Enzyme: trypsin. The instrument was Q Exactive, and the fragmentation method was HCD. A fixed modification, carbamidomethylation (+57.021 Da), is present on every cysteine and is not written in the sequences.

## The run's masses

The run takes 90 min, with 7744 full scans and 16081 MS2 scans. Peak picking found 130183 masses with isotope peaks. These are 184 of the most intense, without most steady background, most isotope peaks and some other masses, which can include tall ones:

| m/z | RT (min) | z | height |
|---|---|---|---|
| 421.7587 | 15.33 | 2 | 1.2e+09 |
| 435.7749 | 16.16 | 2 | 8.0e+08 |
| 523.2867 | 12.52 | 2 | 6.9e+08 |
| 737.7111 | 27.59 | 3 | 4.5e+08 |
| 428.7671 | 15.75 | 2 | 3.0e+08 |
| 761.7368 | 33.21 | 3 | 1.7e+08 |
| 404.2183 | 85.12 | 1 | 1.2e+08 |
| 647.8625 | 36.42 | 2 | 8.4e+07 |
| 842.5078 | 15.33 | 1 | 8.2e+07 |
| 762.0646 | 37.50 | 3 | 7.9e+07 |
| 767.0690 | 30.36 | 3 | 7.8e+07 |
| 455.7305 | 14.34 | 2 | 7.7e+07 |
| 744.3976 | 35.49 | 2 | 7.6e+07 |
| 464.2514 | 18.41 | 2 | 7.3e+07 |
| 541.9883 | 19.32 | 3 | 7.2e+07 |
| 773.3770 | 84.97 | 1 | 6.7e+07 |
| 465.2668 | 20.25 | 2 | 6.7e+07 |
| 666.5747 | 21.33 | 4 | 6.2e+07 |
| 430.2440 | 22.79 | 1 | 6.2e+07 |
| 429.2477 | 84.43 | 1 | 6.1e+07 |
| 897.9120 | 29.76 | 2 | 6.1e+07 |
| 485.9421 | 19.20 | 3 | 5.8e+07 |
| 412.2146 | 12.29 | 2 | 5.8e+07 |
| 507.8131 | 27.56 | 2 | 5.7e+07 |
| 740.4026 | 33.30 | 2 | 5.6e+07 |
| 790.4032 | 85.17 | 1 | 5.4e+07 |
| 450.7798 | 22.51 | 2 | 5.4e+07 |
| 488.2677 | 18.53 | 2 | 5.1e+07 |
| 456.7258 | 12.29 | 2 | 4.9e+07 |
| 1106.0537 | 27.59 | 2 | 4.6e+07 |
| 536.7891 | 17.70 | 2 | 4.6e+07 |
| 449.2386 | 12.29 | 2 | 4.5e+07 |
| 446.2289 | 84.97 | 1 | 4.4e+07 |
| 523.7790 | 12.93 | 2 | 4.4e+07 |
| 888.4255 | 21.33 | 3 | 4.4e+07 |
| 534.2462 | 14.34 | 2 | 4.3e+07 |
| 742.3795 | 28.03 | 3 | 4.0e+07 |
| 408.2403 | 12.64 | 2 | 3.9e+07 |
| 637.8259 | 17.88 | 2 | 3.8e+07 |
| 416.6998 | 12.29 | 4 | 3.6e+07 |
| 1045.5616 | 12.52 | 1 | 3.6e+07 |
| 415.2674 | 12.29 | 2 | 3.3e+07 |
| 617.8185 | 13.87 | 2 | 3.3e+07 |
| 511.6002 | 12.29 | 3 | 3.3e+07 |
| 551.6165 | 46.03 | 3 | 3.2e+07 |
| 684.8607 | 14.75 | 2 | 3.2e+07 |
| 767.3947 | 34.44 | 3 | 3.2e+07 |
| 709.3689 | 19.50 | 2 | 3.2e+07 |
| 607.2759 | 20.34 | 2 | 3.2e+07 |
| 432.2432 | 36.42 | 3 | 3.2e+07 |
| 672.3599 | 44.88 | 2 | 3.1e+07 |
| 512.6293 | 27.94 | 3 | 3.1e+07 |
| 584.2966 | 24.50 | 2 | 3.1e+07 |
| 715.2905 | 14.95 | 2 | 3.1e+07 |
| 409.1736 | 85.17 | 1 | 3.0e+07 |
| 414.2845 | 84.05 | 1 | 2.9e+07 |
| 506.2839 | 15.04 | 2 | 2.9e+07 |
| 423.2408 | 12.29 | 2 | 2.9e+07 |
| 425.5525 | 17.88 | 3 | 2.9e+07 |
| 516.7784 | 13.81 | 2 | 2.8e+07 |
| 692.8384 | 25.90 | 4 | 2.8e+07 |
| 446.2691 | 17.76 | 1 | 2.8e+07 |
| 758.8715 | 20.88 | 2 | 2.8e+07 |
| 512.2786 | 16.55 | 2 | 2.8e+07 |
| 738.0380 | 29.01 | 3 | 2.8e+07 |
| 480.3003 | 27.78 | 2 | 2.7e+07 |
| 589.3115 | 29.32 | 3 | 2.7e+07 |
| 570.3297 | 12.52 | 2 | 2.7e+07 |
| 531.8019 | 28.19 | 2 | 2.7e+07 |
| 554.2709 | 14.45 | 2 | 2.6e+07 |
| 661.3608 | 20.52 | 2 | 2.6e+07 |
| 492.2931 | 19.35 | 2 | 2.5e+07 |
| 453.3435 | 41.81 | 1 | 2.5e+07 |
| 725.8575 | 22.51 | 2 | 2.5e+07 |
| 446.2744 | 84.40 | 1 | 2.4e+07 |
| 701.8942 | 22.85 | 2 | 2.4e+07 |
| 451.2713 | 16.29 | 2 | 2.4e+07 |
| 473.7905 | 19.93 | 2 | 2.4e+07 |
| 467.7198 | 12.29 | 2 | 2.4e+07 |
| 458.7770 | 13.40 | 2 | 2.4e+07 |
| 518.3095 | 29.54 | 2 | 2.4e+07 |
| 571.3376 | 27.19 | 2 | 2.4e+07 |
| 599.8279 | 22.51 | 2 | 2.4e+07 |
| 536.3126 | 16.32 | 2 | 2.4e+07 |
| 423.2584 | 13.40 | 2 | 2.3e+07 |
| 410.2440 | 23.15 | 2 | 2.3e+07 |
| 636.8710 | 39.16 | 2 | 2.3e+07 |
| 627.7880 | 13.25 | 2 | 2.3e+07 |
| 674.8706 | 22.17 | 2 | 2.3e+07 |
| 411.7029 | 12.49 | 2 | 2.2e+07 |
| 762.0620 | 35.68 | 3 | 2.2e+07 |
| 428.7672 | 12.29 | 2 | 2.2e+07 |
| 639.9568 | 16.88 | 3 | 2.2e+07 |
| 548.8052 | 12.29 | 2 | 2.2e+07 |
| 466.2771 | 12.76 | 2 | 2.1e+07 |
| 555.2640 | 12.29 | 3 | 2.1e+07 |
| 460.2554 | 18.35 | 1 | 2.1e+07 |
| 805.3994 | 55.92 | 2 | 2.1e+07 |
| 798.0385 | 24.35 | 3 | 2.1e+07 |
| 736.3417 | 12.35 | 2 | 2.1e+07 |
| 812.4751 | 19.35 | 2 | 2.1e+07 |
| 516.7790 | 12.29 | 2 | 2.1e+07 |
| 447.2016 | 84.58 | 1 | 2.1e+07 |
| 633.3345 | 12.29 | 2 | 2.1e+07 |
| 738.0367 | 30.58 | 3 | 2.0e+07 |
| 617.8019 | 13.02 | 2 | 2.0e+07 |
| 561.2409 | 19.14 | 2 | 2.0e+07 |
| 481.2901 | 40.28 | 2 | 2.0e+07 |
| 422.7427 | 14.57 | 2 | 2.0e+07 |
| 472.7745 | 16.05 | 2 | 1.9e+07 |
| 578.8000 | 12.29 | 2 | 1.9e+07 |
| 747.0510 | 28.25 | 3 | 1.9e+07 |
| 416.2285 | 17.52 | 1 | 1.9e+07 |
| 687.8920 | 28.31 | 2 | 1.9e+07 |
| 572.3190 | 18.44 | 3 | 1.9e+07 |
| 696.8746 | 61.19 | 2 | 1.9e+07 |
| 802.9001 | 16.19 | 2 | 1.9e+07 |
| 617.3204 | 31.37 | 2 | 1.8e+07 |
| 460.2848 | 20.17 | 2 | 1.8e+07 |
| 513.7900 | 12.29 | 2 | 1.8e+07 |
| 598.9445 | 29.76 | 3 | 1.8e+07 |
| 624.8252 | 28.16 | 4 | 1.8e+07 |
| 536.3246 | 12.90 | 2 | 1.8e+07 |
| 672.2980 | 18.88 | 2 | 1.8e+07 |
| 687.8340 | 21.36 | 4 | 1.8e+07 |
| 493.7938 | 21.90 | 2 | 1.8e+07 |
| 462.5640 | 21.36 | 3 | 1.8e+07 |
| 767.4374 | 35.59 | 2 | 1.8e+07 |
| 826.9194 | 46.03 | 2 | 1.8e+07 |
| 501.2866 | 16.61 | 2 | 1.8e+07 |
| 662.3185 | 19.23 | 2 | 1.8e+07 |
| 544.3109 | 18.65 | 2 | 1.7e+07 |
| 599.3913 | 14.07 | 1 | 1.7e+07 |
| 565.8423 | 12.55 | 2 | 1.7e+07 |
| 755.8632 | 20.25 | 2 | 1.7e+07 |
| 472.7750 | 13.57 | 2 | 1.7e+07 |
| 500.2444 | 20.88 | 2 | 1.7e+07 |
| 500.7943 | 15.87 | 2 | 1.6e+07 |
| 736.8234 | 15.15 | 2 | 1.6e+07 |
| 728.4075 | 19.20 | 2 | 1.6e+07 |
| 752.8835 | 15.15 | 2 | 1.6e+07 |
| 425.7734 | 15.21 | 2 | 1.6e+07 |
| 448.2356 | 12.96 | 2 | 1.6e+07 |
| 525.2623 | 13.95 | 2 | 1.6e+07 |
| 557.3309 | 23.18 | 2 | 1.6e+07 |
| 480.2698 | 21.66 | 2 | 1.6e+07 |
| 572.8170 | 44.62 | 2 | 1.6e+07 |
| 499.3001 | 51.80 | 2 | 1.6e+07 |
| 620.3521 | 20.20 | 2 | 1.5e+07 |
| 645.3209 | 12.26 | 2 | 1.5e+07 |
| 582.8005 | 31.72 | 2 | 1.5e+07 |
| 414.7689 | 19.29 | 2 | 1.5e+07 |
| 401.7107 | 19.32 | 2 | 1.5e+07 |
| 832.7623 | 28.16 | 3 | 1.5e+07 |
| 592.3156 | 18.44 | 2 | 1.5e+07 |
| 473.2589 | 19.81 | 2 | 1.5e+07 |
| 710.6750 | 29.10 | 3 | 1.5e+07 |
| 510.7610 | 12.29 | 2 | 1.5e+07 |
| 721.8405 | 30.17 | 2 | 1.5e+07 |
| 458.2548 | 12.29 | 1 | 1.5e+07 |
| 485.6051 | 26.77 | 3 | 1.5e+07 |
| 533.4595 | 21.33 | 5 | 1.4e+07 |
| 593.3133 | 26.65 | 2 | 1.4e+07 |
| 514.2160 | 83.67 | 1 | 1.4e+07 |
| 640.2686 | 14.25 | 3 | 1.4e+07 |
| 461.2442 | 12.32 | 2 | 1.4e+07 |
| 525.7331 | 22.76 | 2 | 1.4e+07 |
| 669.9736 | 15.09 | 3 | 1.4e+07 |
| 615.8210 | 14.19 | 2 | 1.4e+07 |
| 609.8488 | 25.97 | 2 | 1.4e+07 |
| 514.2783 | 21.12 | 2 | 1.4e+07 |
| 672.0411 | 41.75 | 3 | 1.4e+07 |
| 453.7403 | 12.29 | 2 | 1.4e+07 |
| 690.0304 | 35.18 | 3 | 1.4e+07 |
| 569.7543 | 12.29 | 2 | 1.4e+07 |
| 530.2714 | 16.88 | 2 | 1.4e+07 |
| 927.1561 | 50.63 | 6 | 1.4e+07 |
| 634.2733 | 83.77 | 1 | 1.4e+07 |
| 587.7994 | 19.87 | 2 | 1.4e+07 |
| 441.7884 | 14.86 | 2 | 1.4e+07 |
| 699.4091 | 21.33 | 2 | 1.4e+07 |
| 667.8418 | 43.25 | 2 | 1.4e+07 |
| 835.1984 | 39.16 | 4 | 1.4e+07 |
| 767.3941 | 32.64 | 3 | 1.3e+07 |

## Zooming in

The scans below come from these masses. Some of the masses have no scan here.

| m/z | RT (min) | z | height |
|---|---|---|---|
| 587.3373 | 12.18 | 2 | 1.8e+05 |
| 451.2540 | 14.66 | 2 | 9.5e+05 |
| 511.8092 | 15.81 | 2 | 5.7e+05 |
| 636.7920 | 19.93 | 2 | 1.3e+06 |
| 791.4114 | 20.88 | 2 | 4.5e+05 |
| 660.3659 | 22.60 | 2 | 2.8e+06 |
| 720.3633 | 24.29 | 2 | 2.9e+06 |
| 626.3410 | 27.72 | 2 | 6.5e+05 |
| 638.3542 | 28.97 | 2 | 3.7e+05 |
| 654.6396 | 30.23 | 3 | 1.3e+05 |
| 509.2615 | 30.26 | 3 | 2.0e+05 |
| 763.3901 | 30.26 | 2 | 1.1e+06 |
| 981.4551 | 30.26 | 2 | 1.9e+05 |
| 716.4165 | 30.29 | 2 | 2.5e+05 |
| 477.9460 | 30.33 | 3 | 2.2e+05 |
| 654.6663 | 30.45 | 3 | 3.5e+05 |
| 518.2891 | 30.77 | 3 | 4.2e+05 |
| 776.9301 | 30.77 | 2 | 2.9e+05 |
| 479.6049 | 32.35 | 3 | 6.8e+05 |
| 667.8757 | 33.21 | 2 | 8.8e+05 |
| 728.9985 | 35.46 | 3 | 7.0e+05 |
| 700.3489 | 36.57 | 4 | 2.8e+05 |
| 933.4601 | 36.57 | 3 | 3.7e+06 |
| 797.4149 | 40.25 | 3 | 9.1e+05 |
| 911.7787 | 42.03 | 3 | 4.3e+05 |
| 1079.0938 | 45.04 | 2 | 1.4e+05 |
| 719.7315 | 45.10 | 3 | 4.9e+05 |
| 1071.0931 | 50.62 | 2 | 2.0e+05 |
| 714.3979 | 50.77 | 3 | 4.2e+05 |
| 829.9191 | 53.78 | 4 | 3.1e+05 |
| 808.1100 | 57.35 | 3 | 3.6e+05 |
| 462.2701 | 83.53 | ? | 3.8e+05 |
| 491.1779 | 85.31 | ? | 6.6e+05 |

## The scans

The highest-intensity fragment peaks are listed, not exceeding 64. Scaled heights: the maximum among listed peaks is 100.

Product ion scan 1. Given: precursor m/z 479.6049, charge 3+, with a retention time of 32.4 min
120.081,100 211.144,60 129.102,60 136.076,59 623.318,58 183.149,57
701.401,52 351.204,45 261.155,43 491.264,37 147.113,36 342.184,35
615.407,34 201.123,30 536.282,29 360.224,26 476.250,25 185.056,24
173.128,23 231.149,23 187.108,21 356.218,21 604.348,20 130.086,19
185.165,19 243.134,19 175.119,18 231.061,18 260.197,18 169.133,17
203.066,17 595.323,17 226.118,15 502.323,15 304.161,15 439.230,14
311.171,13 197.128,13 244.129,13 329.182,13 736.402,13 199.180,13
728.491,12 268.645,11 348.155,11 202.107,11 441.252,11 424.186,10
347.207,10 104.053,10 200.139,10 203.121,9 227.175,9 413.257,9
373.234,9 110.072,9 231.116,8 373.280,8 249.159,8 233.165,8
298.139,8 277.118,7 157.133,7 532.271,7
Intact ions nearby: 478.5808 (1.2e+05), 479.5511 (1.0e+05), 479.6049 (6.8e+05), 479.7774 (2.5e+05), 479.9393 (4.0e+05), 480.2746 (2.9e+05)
Peptide candidates: {"KAEFFIPLMVNK": "very high"}
Fragment ions: immonium M (104.053); immonium F (120.081); y1-H2O (129.102); y1-NH3 (130.086); y1 (147.113); b2 (200.139); y2-NH3 (244.129); y2 (261.155); b3-H2O (311.171); b3 (329.182); int(PLM) (342.184); int(AEF) (348.155); y6^2 (351.204); y3 (360.224); int(EFF) (424.186); int(PLMV) (441.252); b4 (476.250); y4 (491.264); a5 (595.323); y5 (604.348); b5 (623.318); y6 (701.401); b6 (736.402)

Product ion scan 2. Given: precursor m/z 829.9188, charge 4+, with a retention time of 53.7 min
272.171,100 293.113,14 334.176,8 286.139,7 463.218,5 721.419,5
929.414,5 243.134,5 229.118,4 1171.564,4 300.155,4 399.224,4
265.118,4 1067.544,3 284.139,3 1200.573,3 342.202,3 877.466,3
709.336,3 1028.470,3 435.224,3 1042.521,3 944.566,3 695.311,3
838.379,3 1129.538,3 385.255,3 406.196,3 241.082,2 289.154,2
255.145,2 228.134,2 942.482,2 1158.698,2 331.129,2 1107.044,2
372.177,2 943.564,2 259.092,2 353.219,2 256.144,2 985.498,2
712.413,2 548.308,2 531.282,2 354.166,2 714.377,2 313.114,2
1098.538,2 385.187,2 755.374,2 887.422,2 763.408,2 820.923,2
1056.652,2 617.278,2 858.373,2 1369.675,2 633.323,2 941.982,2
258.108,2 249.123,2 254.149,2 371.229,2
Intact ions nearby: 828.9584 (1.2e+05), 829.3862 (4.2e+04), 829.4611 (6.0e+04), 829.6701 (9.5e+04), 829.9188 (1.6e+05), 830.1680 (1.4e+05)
Peptide candidates: {"GLYELGVEIEENSELDLLVAYKEHANDPR via the M+1 peak": "very high"}
Fragment ions: int(VE) (229.118); int(EE-H2O) (241.082); int(EL) (243.134); y2-NH3 (255.145); int(EE) (259.092); int(YE-CO) (265.118); y2 (272.171); int(GVE) (286.139); int(YE) (293.113); int(ELG) (300.155); b3 (334.176); int(VEI) (342.202); int(EIE-H2O) (354.166); int(EIE) (372.177); int(ELGV) (399.224); int(LYE) (406.196); a4 (435.224); b4 (463.218); b6 (633.323); y6 (709.336); b7-H2O (714.377); y13^2 (763.408); y14^2 (820.923); y7 (838.379); y15^2 (877.466); y16^2 (941.982); y16^2 iso1 (942.482); y17^2 (985.498); y18^2 (1042.521); y19-NH3^2 (1098.538); y19^2 (1107.044); y9 (1129.538); y20^2 (1171.564); y10 (1200.573)

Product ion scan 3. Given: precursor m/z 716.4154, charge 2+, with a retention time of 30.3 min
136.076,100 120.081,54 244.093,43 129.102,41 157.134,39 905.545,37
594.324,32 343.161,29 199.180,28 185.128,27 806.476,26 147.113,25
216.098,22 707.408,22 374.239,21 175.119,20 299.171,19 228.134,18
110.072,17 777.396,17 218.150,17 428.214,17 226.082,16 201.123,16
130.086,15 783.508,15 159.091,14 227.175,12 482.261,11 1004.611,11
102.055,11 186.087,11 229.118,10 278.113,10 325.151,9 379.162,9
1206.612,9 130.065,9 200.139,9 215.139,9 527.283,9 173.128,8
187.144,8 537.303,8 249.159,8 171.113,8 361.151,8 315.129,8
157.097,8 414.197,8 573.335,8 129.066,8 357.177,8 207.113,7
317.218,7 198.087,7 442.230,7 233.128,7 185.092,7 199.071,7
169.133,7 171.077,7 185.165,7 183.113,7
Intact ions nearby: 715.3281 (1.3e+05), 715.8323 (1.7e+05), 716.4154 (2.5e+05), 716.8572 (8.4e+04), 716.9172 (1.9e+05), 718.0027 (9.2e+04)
Peptide candidates: {"ALNEVVVIGYGVAK": "high"}
Fragment ions: immonium E (102.055); y1-H2O (129.102); y1-NH3 (130.086); immonium Y (136.076); y1 (147.113); int(GV) (157.097); a2 (157.134); int(IG) (171.113); b2 (185.128); y2-H2O (200.139); y2-NH3 (201.123); int(NE-CO) (216.098); y2 (218.150); int(NE-H2O) (226.082); int(LN) (228.134); int(EV) (229.118); int(NE) (244.093); int(GYG) (278.113); b3 (299.171); y3 (317.218); int(NEV-H2O) (325.151); int(NEV) (343.161); int(LNE) (357.177); y4 (374.239); b4 (428.214); int(NEVV) (442.230); b5 (527.283); y5 (537.303); y6 (594.324); y7 (707.408); y8 (806.476); y9 (905.545); y10 (1004.611)

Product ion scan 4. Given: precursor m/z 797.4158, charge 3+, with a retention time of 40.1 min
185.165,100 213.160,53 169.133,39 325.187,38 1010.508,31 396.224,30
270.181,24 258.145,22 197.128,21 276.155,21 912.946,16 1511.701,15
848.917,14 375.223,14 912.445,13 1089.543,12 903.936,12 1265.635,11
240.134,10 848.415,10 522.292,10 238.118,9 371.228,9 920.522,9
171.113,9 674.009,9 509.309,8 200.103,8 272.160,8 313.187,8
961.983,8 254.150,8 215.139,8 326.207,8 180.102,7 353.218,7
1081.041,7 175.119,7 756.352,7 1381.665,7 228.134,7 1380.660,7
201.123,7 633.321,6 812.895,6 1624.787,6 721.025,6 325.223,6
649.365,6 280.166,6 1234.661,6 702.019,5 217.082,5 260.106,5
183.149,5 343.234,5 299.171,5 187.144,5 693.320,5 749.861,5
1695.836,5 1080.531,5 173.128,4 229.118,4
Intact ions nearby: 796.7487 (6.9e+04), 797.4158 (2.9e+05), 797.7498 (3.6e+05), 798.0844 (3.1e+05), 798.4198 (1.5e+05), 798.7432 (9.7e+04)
Peptide candidates: {"VLGTPVQAIMDTEDRELFVEK": "very high"}
Fragment ions: int(PV-CO) (169.133); int(LG) (171.113); a2 (185.165); int(PV) (197.128); int(QA) (200.103); int(VE-CO) (201.123); b2 (213.160); int(DT) (217.082); int(VQ) (228.134); int(VE) (229.118); int(LGT-H2O) (254.150); y2-H2O (258.145); b3 (270.181); int(LGT) (272.160); y2 (276.155); int(VQA) (299.171); int(QAI) (313.187); int(PVQ) (325.187); a4 (343.234); b4-H2O (353.218); b4 (371.228); y3 (375.223); int(PVQA) (396.224); int(PVQAI) (509.309); y4 (522.292); y10^2 (633.321); y12^2 (756.352); y13^2 (812.895); y14^2 (848.415); y14^2 iso1 (848.917); y15-NH3^2 (903.936); y15^2 (912.445); y15^2 iso1 (912.946); y7 (920.522); y16^2 (961.983); y17^2 (1010.508); y19-H2O^2 (1080.531); y19-H2O^2 iso1 (1081.041); y19^2 (1089.543); y10 (1265.635); y11 (1380.660); y11 iso1 (1381.665); y12 (1511.701); y13 (1624.787); y14 (1695.836)

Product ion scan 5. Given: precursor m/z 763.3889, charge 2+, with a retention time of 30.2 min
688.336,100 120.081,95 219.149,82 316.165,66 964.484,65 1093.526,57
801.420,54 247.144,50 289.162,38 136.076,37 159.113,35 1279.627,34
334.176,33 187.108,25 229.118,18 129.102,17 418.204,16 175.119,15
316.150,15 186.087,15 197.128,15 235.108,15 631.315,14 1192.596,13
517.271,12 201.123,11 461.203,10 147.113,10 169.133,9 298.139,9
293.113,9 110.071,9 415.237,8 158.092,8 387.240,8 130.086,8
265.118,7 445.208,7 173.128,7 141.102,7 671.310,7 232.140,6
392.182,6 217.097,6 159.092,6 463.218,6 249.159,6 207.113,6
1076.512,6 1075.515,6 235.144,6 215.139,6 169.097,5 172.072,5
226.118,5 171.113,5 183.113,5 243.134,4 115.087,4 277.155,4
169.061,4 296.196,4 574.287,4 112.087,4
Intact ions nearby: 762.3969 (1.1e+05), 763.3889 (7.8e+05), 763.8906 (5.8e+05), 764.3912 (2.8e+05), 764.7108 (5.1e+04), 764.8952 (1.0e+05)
Peptide candidates: {"VFSVEYLGNVEGGR": "very high"}
Fragment ions: immonium R-NH3 (112.087); immonium F (120.081); immonium Y (136.076); y1-NH3 (158.092); int(SV-CO) (159.113); int(SV-H2O) (169.097); int(LG) (171.113); int(GN) (172.072); y1 (175.119); int(SV) (187.108); int(VE-CO) (201.123); int(FS-CO) (207.113); int(FS-H2O) (217.097); a2 (219.149); int(VE) (229.118); y2 (232.140); int(FS) (235.108); b2 (247.144); int(YL-CO) (249.159); int(EY-CO) (265.118); int(YL) (277.155); y3 (289.162); int(EY) (293.113); int(SVE-H2O) (298.139); int(SVE) (316.150); b3-H2O (316.165); b3 (334.176); int(VEY) (392.182); b4-H2O (415.237); y4 (418.204); int(FSVE) (463.218); y5 (517.271); y6 (631.315); y7-NH3 (671.310); y7 (688.336); y8 (801.420); y9 (964.484); y10-H2O (1075.515); y10-H2O iso1 (1076.512); y10 (1093.526); y11 (1192.596); y12 (1279.627)

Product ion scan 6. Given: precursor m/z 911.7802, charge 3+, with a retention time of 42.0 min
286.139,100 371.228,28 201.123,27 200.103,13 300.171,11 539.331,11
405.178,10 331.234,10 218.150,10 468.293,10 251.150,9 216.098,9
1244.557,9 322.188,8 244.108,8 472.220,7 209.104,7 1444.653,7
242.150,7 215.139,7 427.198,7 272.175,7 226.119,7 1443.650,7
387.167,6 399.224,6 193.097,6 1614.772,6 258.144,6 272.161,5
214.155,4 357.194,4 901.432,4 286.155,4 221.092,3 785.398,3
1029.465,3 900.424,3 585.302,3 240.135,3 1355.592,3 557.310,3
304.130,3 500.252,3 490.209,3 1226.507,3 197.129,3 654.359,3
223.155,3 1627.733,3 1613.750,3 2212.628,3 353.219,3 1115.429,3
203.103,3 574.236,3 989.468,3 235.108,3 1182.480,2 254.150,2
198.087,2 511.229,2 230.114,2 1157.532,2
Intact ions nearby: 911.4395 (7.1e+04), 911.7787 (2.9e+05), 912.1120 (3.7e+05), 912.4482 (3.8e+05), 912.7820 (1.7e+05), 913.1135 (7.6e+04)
Peptide candidates: {"LGDIWGFTTIGIAQSQ[Deamidated]EEMDAHLAK via the M+1 peak": "low", "LGDIWGFTTIGIAQ[Deamidated]SQEEMDAHLAK via the M+1 peak": "very low", "LGDIWGFTTIGIAQSQEEMDAHLAK via the M+2 peak": "very low"}
Fragment ions under the best match: int(TI-H2O) (197.129); int(QS-H2O) (198.087); int(AQ) (200.103); y2-NH3 (201.123); int(TT) (203.103); int(AH) (209.104); int(TI) (215.139); int(QS) (216.098); y2 (218.150); int(HL-CO) (223.155); int(GIA) (242.150); int(WG) (244.108); int(HL) (251.150); int(TIG-H2O) (254.150); a3 (258.144); int(TIG) (272.161); int(IW-CO) (272.175); b3 (286.139); int(IW) (300.171); int(AHL) (322.188); y3 (331.234); int(IWG) (357.194); a4 (371.228); b4 (399.224); y4 (468.293); int(GDIW) (472.220); y5 (539.331); a5 (557.310); b5 (585.302); y6 (654.359); y7 (785.398)

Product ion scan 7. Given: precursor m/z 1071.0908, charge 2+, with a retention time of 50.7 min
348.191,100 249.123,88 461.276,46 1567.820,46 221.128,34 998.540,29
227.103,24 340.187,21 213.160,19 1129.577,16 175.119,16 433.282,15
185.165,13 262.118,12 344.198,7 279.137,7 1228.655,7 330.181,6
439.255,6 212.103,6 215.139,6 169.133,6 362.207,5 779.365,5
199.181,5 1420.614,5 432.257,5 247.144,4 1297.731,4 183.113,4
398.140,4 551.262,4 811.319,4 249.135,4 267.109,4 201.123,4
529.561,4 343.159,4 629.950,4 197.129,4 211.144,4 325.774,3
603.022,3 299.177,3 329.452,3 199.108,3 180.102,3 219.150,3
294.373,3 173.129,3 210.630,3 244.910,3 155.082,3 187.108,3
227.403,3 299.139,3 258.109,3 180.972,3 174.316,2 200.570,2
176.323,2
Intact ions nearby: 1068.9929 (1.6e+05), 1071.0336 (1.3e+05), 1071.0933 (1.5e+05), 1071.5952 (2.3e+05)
Peptide candidates: {"TFVIIPELVMPNQQVASVR": "very high"}
Fragment ions: y1 (175.119); int(VI-CO) (185.165); int(SV) (187.108); int(PE-CO) (199.108); int(IP) (211.144); int(PN) (212.103); int(VI) (213.160); int(FV-CO) (219.150); a2 (221.128); int(PE) (227.103); int(FV) (247.144); b2 (249.123); b3-H2O (330.181); int(IPE) (340.187); int(LVM) (344.198); b3 (348.191); y4 (432.257); a4 (433.282); int(PELV) (439.255); b4 (461.276); y9 (998.540); y10 (1129.577); y11 (1228.655); y14 (1567.820)

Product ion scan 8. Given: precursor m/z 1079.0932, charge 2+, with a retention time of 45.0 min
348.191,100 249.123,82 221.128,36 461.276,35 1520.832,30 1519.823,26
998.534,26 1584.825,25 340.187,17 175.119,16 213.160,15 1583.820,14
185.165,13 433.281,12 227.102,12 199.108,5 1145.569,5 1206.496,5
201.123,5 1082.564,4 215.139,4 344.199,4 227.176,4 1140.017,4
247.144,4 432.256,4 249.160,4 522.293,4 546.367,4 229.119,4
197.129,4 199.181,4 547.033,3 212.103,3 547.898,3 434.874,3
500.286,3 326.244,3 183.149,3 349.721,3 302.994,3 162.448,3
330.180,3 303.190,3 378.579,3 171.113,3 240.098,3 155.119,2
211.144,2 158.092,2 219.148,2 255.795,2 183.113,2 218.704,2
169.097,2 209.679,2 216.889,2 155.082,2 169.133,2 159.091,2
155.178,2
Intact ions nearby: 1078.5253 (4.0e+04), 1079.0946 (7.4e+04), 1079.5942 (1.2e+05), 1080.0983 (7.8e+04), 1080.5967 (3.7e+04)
Relative to scan 7, the neutral mass is about 16.00 Da heavier. Shared peaks include scan 7's b2, b3, b4, y1, y4 and y9. Shifted by that mass: that scan's y10 to 1145.569, y14 to 1583.820.
Peptide candidates: {"TFVIIPELVM[Oxidation]PNQQVASVR": "high"}
Fragment ions: y1-NH3 (158.092); int(VA) (171.113); y1 (175.119); int(IP-CO) (183.149); int(VI-CO) (185.165); int(PE-CO) (199.108); int(II-CO) (199.181); int(IP) (211.144); int(PN) (212.103); int(VI) (213.160); int(FV-CO) (219.148); a2 (221.128); int(PE) (227.102); int(II) (227.176); int(FV) (247.144); b2 (249.123); int(VII) (326.244); b3-H2O (330.180); int(IPE) (340.187); b3 (348.191); y4 (432.256); a4 (433.281); b4 (461.276); y9 (998.534); y10 (1145.569); y14-CH4SO (1519.823); y14-CH4SO iso1 (1520.832); y14 (1583.820); y14 iso1 (1584.825)

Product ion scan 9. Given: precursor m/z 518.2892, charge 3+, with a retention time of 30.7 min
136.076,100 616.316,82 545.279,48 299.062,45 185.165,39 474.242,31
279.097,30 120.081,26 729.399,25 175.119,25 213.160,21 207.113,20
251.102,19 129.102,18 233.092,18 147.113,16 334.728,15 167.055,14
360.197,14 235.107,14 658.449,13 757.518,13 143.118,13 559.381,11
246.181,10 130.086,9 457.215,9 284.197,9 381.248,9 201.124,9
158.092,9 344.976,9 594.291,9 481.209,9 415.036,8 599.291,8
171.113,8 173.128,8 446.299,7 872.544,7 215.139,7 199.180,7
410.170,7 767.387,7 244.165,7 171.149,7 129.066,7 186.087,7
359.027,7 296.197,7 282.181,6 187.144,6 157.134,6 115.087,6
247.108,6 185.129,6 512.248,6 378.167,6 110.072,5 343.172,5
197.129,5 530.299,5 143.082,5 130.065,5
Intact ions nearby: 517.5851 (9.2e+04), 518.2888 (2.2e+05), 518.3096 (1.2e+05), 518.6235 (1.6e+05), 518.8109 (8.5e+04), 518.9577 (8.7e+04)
Peptide candidates: {"LVAYYTLIAANGQR": "very high"}
Fragment ions: int(AA-CO) (115.087); immonium Y (136.076); int(AA) (143.082); int(VA-CO) (143.118); int(IA-CO) (157.134); y1-NH3 (158.092); int(VA) (171.113); y1 (175.119); int(IA) (185.129); a2 (185.165); int(AN) (186.087); int(TL-CO) (187.144); int(TL-H2O) (197.129); int(AY-CO) (207.113); b2 (213.160); int(TL) (215.139); int(AY) (235.107); b3 (284.197); y3-NH3 (343.172); y3 (360.197); y4-NH3 (457.215); y4 (474.242); y5 (545.279); y6-NH3 (599.291); y6 (616.316); y7 (729.399)

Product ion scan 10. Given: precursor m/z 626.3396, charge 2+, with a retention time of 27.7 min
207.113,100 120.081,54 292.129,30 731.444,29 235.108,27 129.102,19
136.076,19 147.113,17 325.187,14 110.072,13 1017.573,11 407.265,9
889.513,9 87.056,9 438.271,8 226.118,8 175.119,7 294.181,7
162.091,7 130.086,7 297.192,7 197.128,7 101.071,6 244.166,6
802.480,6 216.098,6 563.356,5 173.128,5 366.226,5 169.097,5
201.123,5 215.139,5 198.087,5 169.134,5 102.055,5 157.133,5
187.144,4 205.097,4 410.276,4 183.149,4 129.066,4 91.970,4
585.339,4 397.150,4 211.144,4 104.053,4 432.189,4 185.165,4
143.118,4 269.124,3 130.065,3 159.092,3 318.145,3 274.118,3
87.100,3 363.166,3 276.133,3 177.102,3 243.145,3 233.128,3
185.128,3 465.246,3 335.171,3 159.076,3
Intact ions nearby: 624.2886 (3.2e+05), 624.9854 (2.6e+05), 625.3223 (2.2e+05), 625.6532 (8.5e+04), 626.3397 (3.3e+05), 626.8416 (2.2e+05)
Peptide candidates: {"AYGAEVRLTSGK": "very low"}
Fragment ions: immonium E (102.055); y1-H2O (129.102); y1-NH3 (130.086); immonium Y (136.076); y1 (147.113); a2 (207.113); b2 (235.108); b3-H2O (274.118); b3 (292.129); a4 (335.171); b4 (363.166); y8 (889.513); y10 (1017.573)

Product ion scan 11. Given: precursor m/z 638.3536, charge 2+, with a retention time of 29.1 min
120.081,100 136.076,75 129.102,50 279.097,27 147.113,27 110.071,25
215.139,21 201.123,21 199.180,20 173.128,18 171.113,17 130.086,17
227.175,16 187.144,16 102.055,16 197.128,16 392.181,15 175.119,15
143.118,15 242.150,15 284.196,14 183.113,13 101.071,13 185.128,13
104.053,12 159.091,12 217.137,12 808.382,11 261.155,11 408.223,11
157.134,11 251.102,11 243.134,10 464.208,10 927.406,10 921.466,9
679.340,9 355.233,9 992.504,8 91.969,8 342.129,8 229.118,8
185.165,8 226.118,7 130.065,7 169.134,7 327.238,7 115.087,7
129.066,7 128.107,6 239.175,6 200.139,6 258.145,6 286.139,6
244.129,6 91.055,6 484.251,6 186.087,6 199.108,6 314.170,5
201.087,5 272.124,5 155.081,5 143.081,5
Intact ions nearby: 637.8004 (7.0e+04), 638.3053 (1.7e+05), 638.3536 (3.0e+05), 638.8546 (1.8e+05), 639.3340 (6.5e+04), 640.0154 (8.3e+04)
Peptide candidates: {"LGIALEAAEFNK": "very high"}
Fragment ions: immonium E (102.055); immonium F (120.081); y1-H2O (129.102); y1-NH3 (130.086); a2 (143.118); y1 (147.113); b2 (171.113); int(GIA) (242.150); y2-NH3 (244.129); y2 (261.155); int(EAA) (272.124); b3 (284.196); int(ALE) (314.170); a4 (327.238); b4 (355.233); y3 (408.223); y6 (679.340); y7 (808.382); y8 (921.466); y9 (992.504)

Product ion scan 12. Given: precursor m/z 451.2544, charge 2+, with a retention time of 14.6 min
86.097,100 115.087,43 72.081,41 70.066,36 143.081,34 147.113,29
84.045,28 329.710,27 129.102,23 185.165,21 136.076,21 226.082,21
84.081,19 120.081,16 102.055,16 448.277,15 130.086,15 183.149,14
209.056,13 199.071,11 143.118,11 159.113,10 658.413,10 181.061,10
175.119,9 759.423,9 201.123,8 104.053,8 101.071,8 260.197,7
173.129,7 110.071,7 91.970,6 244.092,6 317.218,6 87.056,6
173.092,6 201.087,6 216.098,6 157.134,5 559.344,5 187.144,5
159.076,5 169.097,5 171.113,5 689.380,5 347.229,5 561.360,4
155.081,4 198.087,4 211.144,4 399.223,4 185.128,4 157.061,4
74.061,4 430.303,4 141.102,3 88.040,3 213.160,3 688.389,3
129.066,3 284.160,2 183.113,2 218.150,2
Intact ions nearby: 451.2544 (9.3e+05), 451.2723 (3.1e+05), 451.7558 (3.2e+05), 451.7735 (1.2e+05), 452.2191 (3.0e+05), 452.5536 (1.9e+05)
Peptide candidates: {"AAAEELGLK": "very high"}
Fragment ions: immonium E-H2O (84.045); immonium K-NH3 (84.081); immonium L/I (86.097); immonium E (102.055); a2 (115.087); y1-H2O (129.102); y1-NH3 (130.086); b2 (143.081); y1 (147.113); y2 (260.197); y3 (317.218); y4 (430.303); y5 (559.344); y6 (688.389); y7 (759.423)
Probable second peptide in the scan: ENPITSIK (2+, m/z 451.25): b2 (244.092); y3 (347.229); y4 (448.277); y5 (561.360); y6 (658.413)

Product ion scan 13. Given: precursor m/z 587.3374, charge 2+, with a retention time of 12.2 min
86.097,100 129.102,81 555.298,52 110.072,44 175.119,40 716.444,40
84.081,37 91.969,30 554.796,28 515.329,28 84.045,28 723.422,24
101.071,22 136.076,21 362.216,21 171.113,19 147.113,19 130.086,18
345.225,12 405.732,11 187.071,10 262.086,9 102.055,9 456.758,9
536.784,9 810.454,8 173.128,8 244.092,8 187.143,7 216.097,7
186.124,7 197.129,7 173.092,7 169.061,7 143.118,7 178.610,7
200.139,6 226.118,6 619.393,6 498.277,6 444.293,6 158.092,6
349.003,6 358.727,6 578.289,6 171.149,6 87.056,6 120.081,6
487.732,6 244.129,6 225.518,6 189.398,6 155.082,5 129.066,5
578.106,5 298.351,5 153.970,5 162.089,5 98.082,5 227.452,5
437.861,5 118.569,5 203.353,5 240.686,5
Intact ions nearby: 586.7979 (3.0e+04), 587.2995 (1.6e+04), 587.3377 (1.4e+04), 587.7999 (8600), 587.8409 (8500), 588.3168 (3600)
Peptide candidates: not identified
Part of the spectrum fits: GGM[Oxidation]TSHAAVVAR (2+, m/z 586.80): y1 (175.119); b3 (262.086); y3 (345.225); y4 (444.293); y5 (515.329); y7 (723.422); y8 (810.454)

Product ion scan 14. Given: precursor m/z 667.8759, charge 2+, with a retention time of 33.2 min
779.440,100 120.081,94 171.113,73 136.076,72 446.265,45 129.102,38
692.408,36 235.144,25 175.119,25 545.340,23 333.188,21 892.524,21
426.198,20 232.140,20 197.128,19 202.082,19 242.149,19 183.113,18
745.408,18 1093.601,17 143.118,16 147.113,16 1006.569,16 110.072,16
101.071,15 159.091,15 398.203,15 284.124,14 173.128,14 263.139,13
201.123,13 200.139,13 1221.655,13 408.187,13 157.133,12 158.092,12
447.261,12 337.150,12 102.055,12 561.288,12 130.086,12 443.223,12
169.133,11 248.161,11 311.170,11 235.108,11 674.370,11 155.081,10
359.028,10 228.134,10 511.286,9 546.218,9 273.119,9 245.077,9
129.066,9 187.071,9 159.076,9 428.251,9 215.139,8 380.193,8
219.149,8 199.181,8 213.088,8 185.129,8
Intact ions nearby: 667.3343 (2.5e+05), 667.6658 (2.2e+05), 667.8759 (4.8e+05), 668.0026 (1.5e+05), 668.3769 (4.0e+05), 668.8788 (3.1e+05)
Peptide candidates: {"IGASNLSFVLTGR": "very high"}
Fragment ions: int(GA-CO) (101.071); immonium F (120.081); int(GA) (129.066); a2 (143.118); y1-NH3 (158.092); int(AS) (159.076); b2 (171.113); int(LS-CO) (173.128); y1 (175.119); int(LS-H2O) (183.113); int(LT-H2O) (197.128); int(NL-CO) (200.139); int(LS) (201.123); int(SN) (202.082); int(LT) (215.139); int(NL) (228.134); y2 (232.140); int(SF) (235.108); b3 (242.149); int(ASN) (273.119); b4-H2O (311.170); y3 (333.188); b5-NH3 (426.198); b5 (443.223); int(LSFV) (447.261); y5 (545.340); y6 (692.408); y7 (779.440); y8 (892.524); y9 (1006.569); y10 (1093.601); y12 (1221.655)

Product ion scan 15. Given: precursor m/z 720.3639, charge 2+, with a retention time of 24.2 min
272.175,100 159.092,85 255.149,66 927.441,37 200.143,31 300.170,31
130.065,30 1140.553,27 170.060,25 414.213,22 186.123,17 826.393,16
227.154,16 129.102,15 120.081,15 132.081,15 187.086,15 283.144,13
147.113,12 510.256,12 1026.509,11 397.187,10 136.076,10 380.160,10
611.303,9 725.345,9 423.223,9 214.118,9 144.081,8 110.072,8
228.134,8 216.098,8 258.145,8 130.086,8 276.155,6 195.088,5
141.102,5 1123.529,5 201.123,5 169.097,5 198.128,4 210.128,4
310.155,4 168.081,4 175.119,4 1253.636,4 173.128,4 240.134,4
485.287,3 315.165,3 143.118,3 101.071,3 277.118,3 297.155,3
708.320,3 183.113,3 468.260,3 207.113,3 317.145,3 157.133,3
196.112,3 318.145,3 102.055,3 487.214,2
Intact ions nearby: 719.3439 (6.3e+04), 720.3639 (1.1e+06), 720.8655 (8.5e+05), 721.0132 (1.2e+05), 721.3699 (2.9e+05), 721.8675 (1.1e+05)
Peptide candidates: {"WLNVTTNTSFEK": "very high"}
Fragment ions: immonium E (102.055); immonium F (120.081); y1-H2O (129.102); y1-NH3 (130.086); y1 (147.113); immonium W (159.092); int(VT-CO) (173.128); int(VT-H2O) (183.113); int(NV-CO) (186.123); int(VT) (201.123); int(NV) (214.118); int(TN) (216.098); int(LN) (228.134); y2-H2O (258.145); a2 (272.175); y2 (276.155); int(FE) (277.118); int(NVT-H2O) (297.155); b2 (300.170); int(NVT) (315.165); int(TTN) (317.145); b3-NH3 (397.187); b3 (414.213); y3 (423.223); y4 (510.256); y5 (611.303); y6-NH3 (708.320); y6 (725.345); y7 (826.393); y8 (927.441); y9 (1026.509); y10-NH3 (1123.529); y10 (1140.553); y11 (1253.636)

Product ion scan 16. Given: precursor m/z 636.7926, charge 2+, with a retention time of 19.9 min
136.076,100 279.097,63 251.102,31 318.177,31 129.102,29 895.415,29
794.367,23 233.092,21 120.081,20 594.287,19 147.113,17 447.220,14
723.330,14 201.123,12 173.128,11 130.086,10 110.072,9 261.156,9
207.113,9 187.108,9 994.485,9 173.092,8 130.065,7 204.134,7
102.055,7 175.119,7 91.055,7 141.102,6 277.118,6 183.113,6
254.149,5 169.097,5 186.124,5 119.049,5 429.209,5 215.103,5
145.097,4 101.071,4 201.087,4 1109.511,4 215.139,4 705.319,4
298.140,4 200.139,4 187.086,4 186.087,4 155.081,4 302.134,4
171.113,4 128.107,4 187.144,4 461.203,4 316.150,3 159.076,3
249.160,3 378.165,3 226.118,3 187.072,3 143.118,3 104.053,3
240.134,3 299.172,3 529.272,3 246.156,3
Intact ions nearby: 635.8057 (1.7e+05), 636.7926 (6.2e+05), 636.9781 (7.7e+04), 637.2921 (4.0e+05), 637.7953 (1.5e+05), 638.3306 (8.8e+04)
Peptide candidates: {"YDVTAEFEGGGK": "very high"}
Fragment ions: immonium E (102.055); immonium F (120.081); y1-H2O (129.102); y1-NH3 (130.086); immonium Y (136.076); int(TA-CO) (145.097); y1 (147.113); int(TA-H2O) (155.081); int(EG-CO) (159.076); int(TA) (173.092); int(VT-CO) (173.128); int(VT-H2O) (183.113); y2-H2O (186.124); int(EG) (187.072); y2-NH3 (187.108); int(AE) (201.087); int(VT) (201.123); y2 (204.134); int(DV) (215.103); a2 (251.102); y3 (261.156); int(EF) (277.118); b2 (279.097); int(DVT-H2O) (298.140); int(TAE) (302.134); int(DVT) (316.150); y4 (318.177); b3 (378.165); y5-H2O (429.209); y5 (447.220); b4-H2O (461.203); y6 (594.287); y7-H2O (705.319); y7 (723.330); y8 (794.367); y9 (895.415); y10 (994.485); y11 (1109.511)

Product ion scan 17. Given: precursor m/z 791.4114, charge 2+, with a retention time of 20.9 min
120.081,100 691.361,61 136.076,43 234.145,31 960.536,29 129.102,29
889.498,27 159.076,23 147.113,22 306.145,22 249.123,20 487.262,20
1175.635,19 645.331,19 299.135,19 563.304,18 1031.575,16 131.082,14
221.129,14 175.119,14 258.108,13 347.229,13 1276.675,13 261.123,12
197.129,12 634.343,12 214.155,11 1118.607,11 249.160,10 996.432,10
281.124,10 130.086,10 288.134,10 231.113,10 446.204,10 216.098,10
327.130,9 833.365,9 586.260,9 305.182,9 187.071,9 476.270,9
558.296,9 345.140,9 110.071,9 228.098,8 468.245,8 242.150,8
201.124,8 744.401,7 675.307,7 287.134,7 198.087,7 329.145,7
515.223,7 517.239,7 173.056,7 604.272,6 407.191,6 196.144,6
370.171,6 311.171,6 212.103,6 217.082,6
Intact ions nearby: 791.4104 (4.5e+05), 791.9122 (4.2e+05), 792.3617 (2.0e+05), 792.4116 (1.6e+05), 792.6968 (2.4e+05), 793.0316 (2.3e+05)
Peptide candidates: {"SAFTGSAAVVGSSE[Methyl]IGK": "moderate"}
Fragment ions: immonium F (120.081); y1-H2O (129.102); y1-NH3 (130.086); a2 (131.082); y1 (147.113); b2 (159.076); int(GSA-H2O) (198.087); int(GSA) (216.098); int(FT-CO) (221.129); int(FT-H2O) (231.113); int(AAV) (242.150); int(FT) (249.123); int(GSAA) (287.134); b3-H2O (288.134); b3 (306.145); b4 (407.191); b5-H2O (446.204); b7-H2O (604.272); y6 (634.343); b8-H2O (675.307); y7 (691.361); y9 (889.498); y10 (960.536); y11 (1031.575); y12 (1118.607); y13 (1175.635); y14 (1276.675)

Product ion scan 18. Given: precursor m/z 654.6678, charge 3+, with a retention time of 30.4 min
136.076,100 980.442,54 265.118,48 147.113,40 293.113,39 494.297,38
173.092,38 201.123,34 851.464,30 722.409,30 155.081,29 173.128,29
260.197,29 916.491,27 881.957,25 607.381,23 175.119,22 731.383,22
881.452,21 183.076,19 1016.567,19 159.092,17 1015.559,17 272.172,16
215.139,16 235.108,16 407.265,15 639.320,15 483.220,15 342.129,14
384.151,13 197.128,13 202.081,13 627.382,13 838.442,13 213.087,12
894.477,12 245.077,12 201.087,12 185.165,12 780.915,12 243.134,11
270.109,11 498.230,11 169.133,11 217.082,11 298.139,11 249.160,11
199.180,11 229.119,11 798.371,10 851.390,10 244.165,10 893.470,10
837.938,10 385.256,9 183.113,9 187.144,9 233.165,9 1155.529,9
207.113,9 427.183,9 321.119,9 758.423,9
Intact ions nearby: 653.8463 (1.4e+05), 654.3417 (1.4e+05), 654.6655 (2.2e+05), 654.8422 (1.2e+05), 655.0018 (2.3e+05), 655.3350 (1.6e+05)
Peptide candidates: {"EASNVRPDEIEDISFLK": "very high"}
Fragment ions: y1 (147.113); a2 (173.092); b2-H2O (183.076); b2 (201.087); y2 (260.197); b3-H2O (270.109); int(PDE) (342.129); b4-H2O (384.151); y3 (407.265); b5-H2O (483.220); y4 (494.297); int(RPDE) (498.230); y5 (607.381); b6-H2O (639.320); y6 (722.409); y12^2 (731.383); y13^2 (780.915); y14^2 (837.938); y14^2 iso1 (838.442); y15^2 (881.452); y15^2 iso1 (881.957); b9-H2O (980.442)
Probable second peptide in the scan: YEVGTMIEIPR (2+, m/z 654.34): y1 (175.119); y2 (272.172); b2 (293.113); y3 (385.256); y5 (627.382); y6 (758.423); y8 (916.491); y9 (1015.559)

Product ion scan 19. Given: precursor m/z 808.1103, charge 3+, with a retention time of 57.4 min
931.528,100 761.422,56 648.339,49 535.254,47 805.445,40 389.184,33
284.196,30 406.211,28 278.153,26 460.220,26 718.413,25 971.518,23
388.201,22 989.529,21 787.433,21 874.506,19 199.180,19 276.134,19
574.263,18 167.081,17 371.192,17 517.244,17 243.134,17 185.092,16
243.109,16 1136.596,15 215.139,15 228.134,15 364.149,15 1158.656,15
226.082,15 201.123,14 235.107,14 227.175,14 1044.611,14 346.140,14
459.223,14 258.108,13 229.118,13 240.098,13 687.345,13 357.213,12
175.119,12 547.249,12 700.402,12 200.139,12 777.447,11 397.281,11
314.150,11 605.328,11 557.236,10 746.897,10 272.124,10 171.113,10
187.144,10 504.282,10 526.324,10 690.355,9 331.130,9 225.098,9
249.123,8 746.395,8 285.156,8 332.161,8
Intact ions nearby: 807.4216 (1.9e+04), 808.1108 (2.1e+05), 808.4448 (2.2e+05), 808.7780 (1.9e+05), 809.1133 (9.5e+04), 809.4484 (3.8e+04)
Peptide candidates: {"KLDFTLSPSFQNLGLLIEQMK": "very high"}
Fragment ions: int(SP-H2O) (167.081); int(LG) (171.113); int(SP) (185.092); int(TL-CO) (187.144); int(LL-CO) (199.180); int(NL-CO) (200.139); int(LS) (201.123); int(TL) (215.139); int(LL) (227.175); int(NL) (228.134); int(LD) (229.118); int(SF) (235.107); int(EQ-H2O) (240.098); int(QN) (243.109); int(IE) (243.134); int(FT) (249.123); int(EQ) (258.108); int(SPS) (272.124); int(FQ) (276.134); y2 (278.153); int(LGL) (284.196); int(NLG) (285.156); int(PSF-H2O) (314.150); int(PSF) (332.161); int(DFT-H2O) (346.140); b3 (357.213); int(DFT) (364.149); int(IEQ) (371.192); y3-H2O (388.201); y3-NH3 (389.184); int(LGLL) (397.281); y3 (406.211); int(PSFQ) (460.220); b4 (504.282); y4-H2O (517.244); y4 (535.254); int(PSFQN) (574.263); b5 (605.328); y5 (648.339); int(PSFQNL) (687.345); b6-H2O (700.402); b6 (718.413); b13^2 (746.395); b13^2 iso1 (746.897); y6 (761.422); a7 (777.447); b7-H2O (787.433); b7 (805.445); y7 (874.506); y8 (931.528); b9-H2O (971.518); b9 (989.529); y9 (1044.611); b10 (1136.596); y10 (1158.656)

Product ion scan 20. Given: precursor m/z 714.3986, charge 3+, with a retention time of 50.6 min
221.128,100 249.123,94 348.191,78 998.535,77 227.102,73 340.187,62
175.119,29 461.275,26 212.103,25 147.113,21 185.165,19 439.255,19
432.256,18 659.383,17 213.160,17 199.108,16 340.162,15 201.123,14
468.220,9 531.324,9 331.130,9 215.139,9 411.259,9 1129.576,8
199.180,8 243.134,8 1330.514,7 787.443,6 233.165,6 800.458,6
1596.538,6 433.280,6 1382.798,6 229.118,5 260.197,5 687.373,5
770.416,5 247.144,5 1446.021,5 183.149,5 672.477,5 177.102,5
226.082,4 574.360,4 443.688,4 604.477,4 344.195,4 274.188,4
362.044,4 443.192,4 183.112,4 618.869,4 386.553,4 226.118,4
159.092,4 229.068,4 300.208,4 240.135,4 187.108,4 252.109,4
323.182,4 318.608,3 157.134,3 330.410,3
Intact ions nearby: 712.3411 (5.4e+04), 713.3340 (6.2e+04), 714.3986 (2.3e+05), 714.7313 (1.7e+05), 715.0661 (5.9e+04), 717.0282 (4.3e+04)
The same neutral mass as scan 7, at another charge and at about the same time. Recurring here: that scan's b2, b3, b4, y1, y4, y9 and y10.
Peptide candidates: {"TFVIIPELVMPNQQVASVR": "very high"}
Fragment ions: y1 (175.119); int(VI-CO) (185.165); int(SV) (187.108); int(PE-CO) (199.108); int(PN) (212.103); int(VI) (213.160); int(EL-CO) (215.139); a2 (221.128); int(PE) (227.102); int(EL) (243.134); int(FV) (247.144); b2 (249.123); y2 (274.188); int(PNQ) (340.162); int(IPE) (340.187); y3-NH3 (344.195); b3 (348.191); y4 (432.256); a4 (433.280); int(PELV) (439.255); b4 (461.275); int(PNQQ) (468.220); y5 (531.324); b5 (574.360); y6 (659.383); y7-NH3 (770.416); y7 (787.443); b7 (800.458); y9 (998.535); y10 (1129.576)

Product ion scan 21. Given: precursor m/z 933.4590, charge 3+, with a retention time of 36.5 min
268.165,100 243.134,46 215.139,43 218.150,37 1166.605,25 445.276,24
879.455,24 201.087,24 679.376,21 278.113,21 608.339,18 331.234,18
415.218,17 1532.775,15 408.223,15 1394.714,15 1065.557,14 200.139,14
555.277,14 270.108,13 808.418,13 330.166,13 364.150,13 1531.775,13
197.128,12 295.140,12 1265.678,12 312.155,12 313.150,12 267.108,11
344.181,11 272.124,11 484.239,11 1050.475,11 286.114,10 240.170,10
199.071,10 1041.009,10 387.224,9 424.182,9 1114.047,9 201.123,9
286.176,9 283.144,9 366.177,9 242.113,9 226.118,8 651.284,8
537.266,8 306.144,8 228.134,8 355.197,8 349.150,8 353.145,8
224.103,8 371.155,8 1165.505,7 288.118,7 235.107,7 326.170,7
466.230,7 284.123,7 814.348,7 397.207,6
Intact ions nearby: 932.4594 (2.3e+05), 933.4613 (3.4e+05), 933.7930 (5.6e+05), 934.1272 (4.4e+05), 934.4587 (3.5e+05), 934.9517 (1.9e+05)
Peptide candidates: {"ATIESAFYGNNVHEVTSVAEAYNLAK": "very high"}
Fragment ions: int(TI-H2O) (197.128); y2-H2O (200.139); int(AE) (201.087); y2-NH3 (201.123); int(TI) (215.139); y2 (218.150); int(NL) (228.134); int(AY) (235.107); int(IE) (243.134); int(HE) (267.108); b3-H2O (268.165); int(ESA-H2O) (270.108); int(AEA) (272.124); int(YN) (278.113); int(GNN) (286.114); b3 (286.176); int(ESA) (288.118); int(SAF) (306.144); int(IES-H2O) (312.155); int(TIE-H2O) (326.170); int(IES) (330.166); y3 (331.234); int(TIE) (344.181); int(AYN) (349.150); int(EAY) (364.150); int(VHE) (366.177); a4 (387.224); b4-H2O (397.207); b4 (415.218); y4 (445.276); b5-H2O (484.239); b6-H2O (555.277); y5 (608.339); y6 (679.376); y7 (808.418); y8 (879.455); y10 (1065.557); y11 (1166.605); y12 (1265.678); y13 (1394.714); y14 (1531.775); y14 iso1 (1532.775)

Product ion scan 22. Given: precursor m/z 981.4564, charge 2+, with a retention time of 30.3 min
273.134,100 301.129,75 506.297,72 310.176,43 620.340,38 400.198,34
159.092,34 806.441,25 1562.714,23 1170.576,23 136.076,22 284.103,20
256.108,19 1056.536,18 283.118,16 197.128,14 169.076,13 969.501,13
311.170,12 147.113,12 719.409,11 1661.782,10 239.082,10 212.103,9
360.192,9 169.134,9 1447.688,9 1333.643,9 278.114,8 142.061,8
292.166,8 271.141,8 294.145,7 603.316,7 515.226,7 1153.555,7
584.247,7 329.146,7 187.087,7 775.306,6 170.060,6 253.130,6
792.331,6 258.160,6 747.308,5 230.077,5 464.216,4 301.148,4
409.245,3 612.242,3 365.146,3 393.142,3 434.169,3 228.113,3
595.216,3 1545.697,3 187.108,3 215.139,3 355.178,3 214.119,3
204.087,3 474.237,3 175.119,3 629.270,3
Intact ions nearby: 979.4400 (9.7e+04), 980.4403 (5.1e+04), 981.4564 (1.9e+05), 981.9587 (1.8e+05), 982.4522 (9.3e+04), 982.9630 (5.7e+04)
Peptide candidates: {"NWVDNYNSYSVNPVYK": "very high"}
Fragment ions: immonium Y (136.076); y1 (147.113); immonium W (159.092); int(PV-CO) (169.134); int(SV) (187.108); int(PV) (197.128); int(NP) (212.103); int(VN) (214.119); int(DN) (230.077); a2 (273.134); int(NY) (278.114); b2-H2O (283.118); b2-NH3 (284.103); y2-H2O (292.166); b2 (301.129); int(SVN) (301.148); y2 (310.176); int(VNP) (311.170); int(VDN) (329.146); int(PVY) (360.192); int(YNS) (365.146); int(DNY) (393.142); b3 (400.198); y3 (409.245); int(YSVN) (464.216); int(NPVY) (474.237); y4 (506.297); b4 (515.226); y5-NH3 (603.316); b5-NH3 (612.242); y5 (620.340); b5 (629.270); y6 (719.409); b6-NH3 (775.306); b6 (792.331); y7 (806.441); y8 (969.501); y9 (1056.536); y10-NH3 (1153.555); y10 (1170.576); y11 (1333.643); y12 (1447.688); y13-NH3 (1545.697); y13 (1562.714); y14 (1661.782)

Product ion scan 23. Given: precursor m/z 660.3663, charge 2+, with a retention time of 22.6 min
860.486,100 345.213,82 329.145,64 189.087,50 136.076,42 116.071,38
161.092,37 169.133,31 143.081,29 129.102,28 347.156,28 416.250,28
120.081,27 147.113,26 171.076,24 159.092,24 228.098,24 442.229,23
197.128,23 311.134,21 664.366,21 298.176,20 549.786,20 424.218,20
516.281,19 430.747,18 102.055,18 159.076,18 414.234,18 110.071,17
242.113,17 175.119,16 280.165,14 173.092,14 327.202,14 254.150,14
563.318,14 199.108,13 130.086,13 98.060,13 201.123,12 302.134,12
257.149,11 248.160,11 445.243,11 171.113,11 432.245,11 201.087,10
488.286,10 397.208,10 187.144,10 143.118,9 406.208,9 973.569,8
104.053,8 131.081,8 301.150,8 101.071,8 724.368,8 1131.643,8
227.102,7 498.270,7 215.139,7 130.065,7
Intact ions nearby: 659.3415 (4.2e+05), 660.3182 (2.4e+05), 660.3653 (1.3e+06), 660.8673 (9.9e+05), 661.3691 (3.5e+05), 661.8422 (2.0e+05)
Peptide candidates: {"STGTLPVTFAPTK": "very high"}
Fragment ions: immonium F (120.081); y1-H2O (129.102); y1-NH3 (130.086); int(TG-CO) (131.081); y1 (147.113); int(TG) (159.076); a2 (161.092); int(PV-CO) (169.133); b2-H2O (171.076); int(PT-CO) (171.113); int(TL-CO) (187.144); b2 (189.087); int(PV) (197.128); int(PT) (199.108); int(VT) (201.123); int(TL) (215.139); b3-H2O (228.098); y2 (248.160); int(PVT-H2O) (280.165); int(PVT) (298.176); y3-H2O (327.202); b4-H2O (329.145); y3 (345.213); b4 (347.156); y4 (416.250); y8^2 (430.747); b5-H2O (442.229); int(PVTF) (445.243); int(PVTFA) (516.281); y5 (563.318); y6 (664.366); y8 (860.486); y9 (973.569); y11 (1131.643)

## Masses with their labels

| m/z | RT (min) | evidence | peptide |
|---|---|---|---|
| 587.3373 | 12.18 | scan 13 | no label |
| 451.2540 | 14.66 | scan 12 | AAAEELGLK |
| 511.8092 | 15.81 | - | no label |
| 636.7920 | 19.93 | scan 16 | YDVTAEFEGGGK |
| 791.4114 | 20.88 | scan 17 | SAFTGSAAVVGSSE[Methyl]IGK (uncertain) |
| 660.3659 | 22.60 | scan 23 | STGTLPVTFAPTK |
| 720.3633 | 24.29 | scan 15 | WLNVTTNTSFEK |
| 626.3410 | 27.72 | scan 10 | AYGAEVRLTSGK (only a guess) |
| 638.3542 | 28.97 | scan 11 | LGIALEAAEFNK |
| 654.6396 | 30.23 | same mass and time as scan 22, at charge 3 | NWVDNYNSYSVNPVYK |
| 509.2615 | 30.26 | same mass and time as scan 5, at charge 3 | VFSVEYLGNVEGGR |
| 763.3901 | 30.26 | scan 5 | VFSVEYLGNVEGGR |
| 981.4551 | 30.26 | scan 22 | NWVDNYNSYSVNPVYK |
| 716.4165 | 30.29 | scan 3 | ALNEVVVIGYGVAK |
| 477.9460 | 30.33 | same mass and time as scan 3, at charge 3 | ALNEVVVIGYGVAK |
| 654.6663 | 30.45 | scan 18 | EASNVRPDEIEDISFLK |
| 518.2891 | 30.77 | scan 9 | LVAYYTLIAANGQR |
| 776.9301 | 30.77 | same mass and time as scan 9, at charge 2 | LVAYYTLIAANGQR |
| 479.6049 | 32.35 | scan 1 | KAEFFIPLMVNK |
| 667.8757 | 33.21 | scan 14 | IGASNLSFVLTGR |
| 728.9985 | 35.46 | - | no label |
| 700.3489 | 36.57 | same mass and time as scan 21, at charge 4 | ATIESAFYGNNVHEVTSVAEAYNLAK |
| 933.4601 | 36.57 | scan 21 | ATIESAFYGNNVHEVTSVAEAYNLAK |
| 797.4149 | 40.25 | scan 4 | VLGTPVQAIMDTEDRELFVEK |
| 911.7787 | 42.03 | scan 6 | LGDIWGFTTIGIAQSQ[Deamidated]EEMDAHLAK via the M+1 peak (uncertain) |
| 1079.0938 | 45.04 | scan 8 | TFVIIPELVM[Oxidation]PNQQVASVR |
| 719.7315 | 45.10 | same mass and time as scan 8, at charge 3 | TFVIIPELVM[Oxidation]PNQQVASVR |
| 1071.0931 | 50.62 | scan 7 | TFVIIPELVMPNQQVASVR |
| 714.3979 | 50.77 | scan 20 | TFVIIPELVMPNQQVASVR |
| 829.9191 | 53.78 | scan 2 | GLYELGVEIEENSELDLLVAYKEHANDPR via the M+1 peak |
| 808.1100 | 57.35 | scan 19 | KLDFTLSPSFQNLGLLIEQMK |
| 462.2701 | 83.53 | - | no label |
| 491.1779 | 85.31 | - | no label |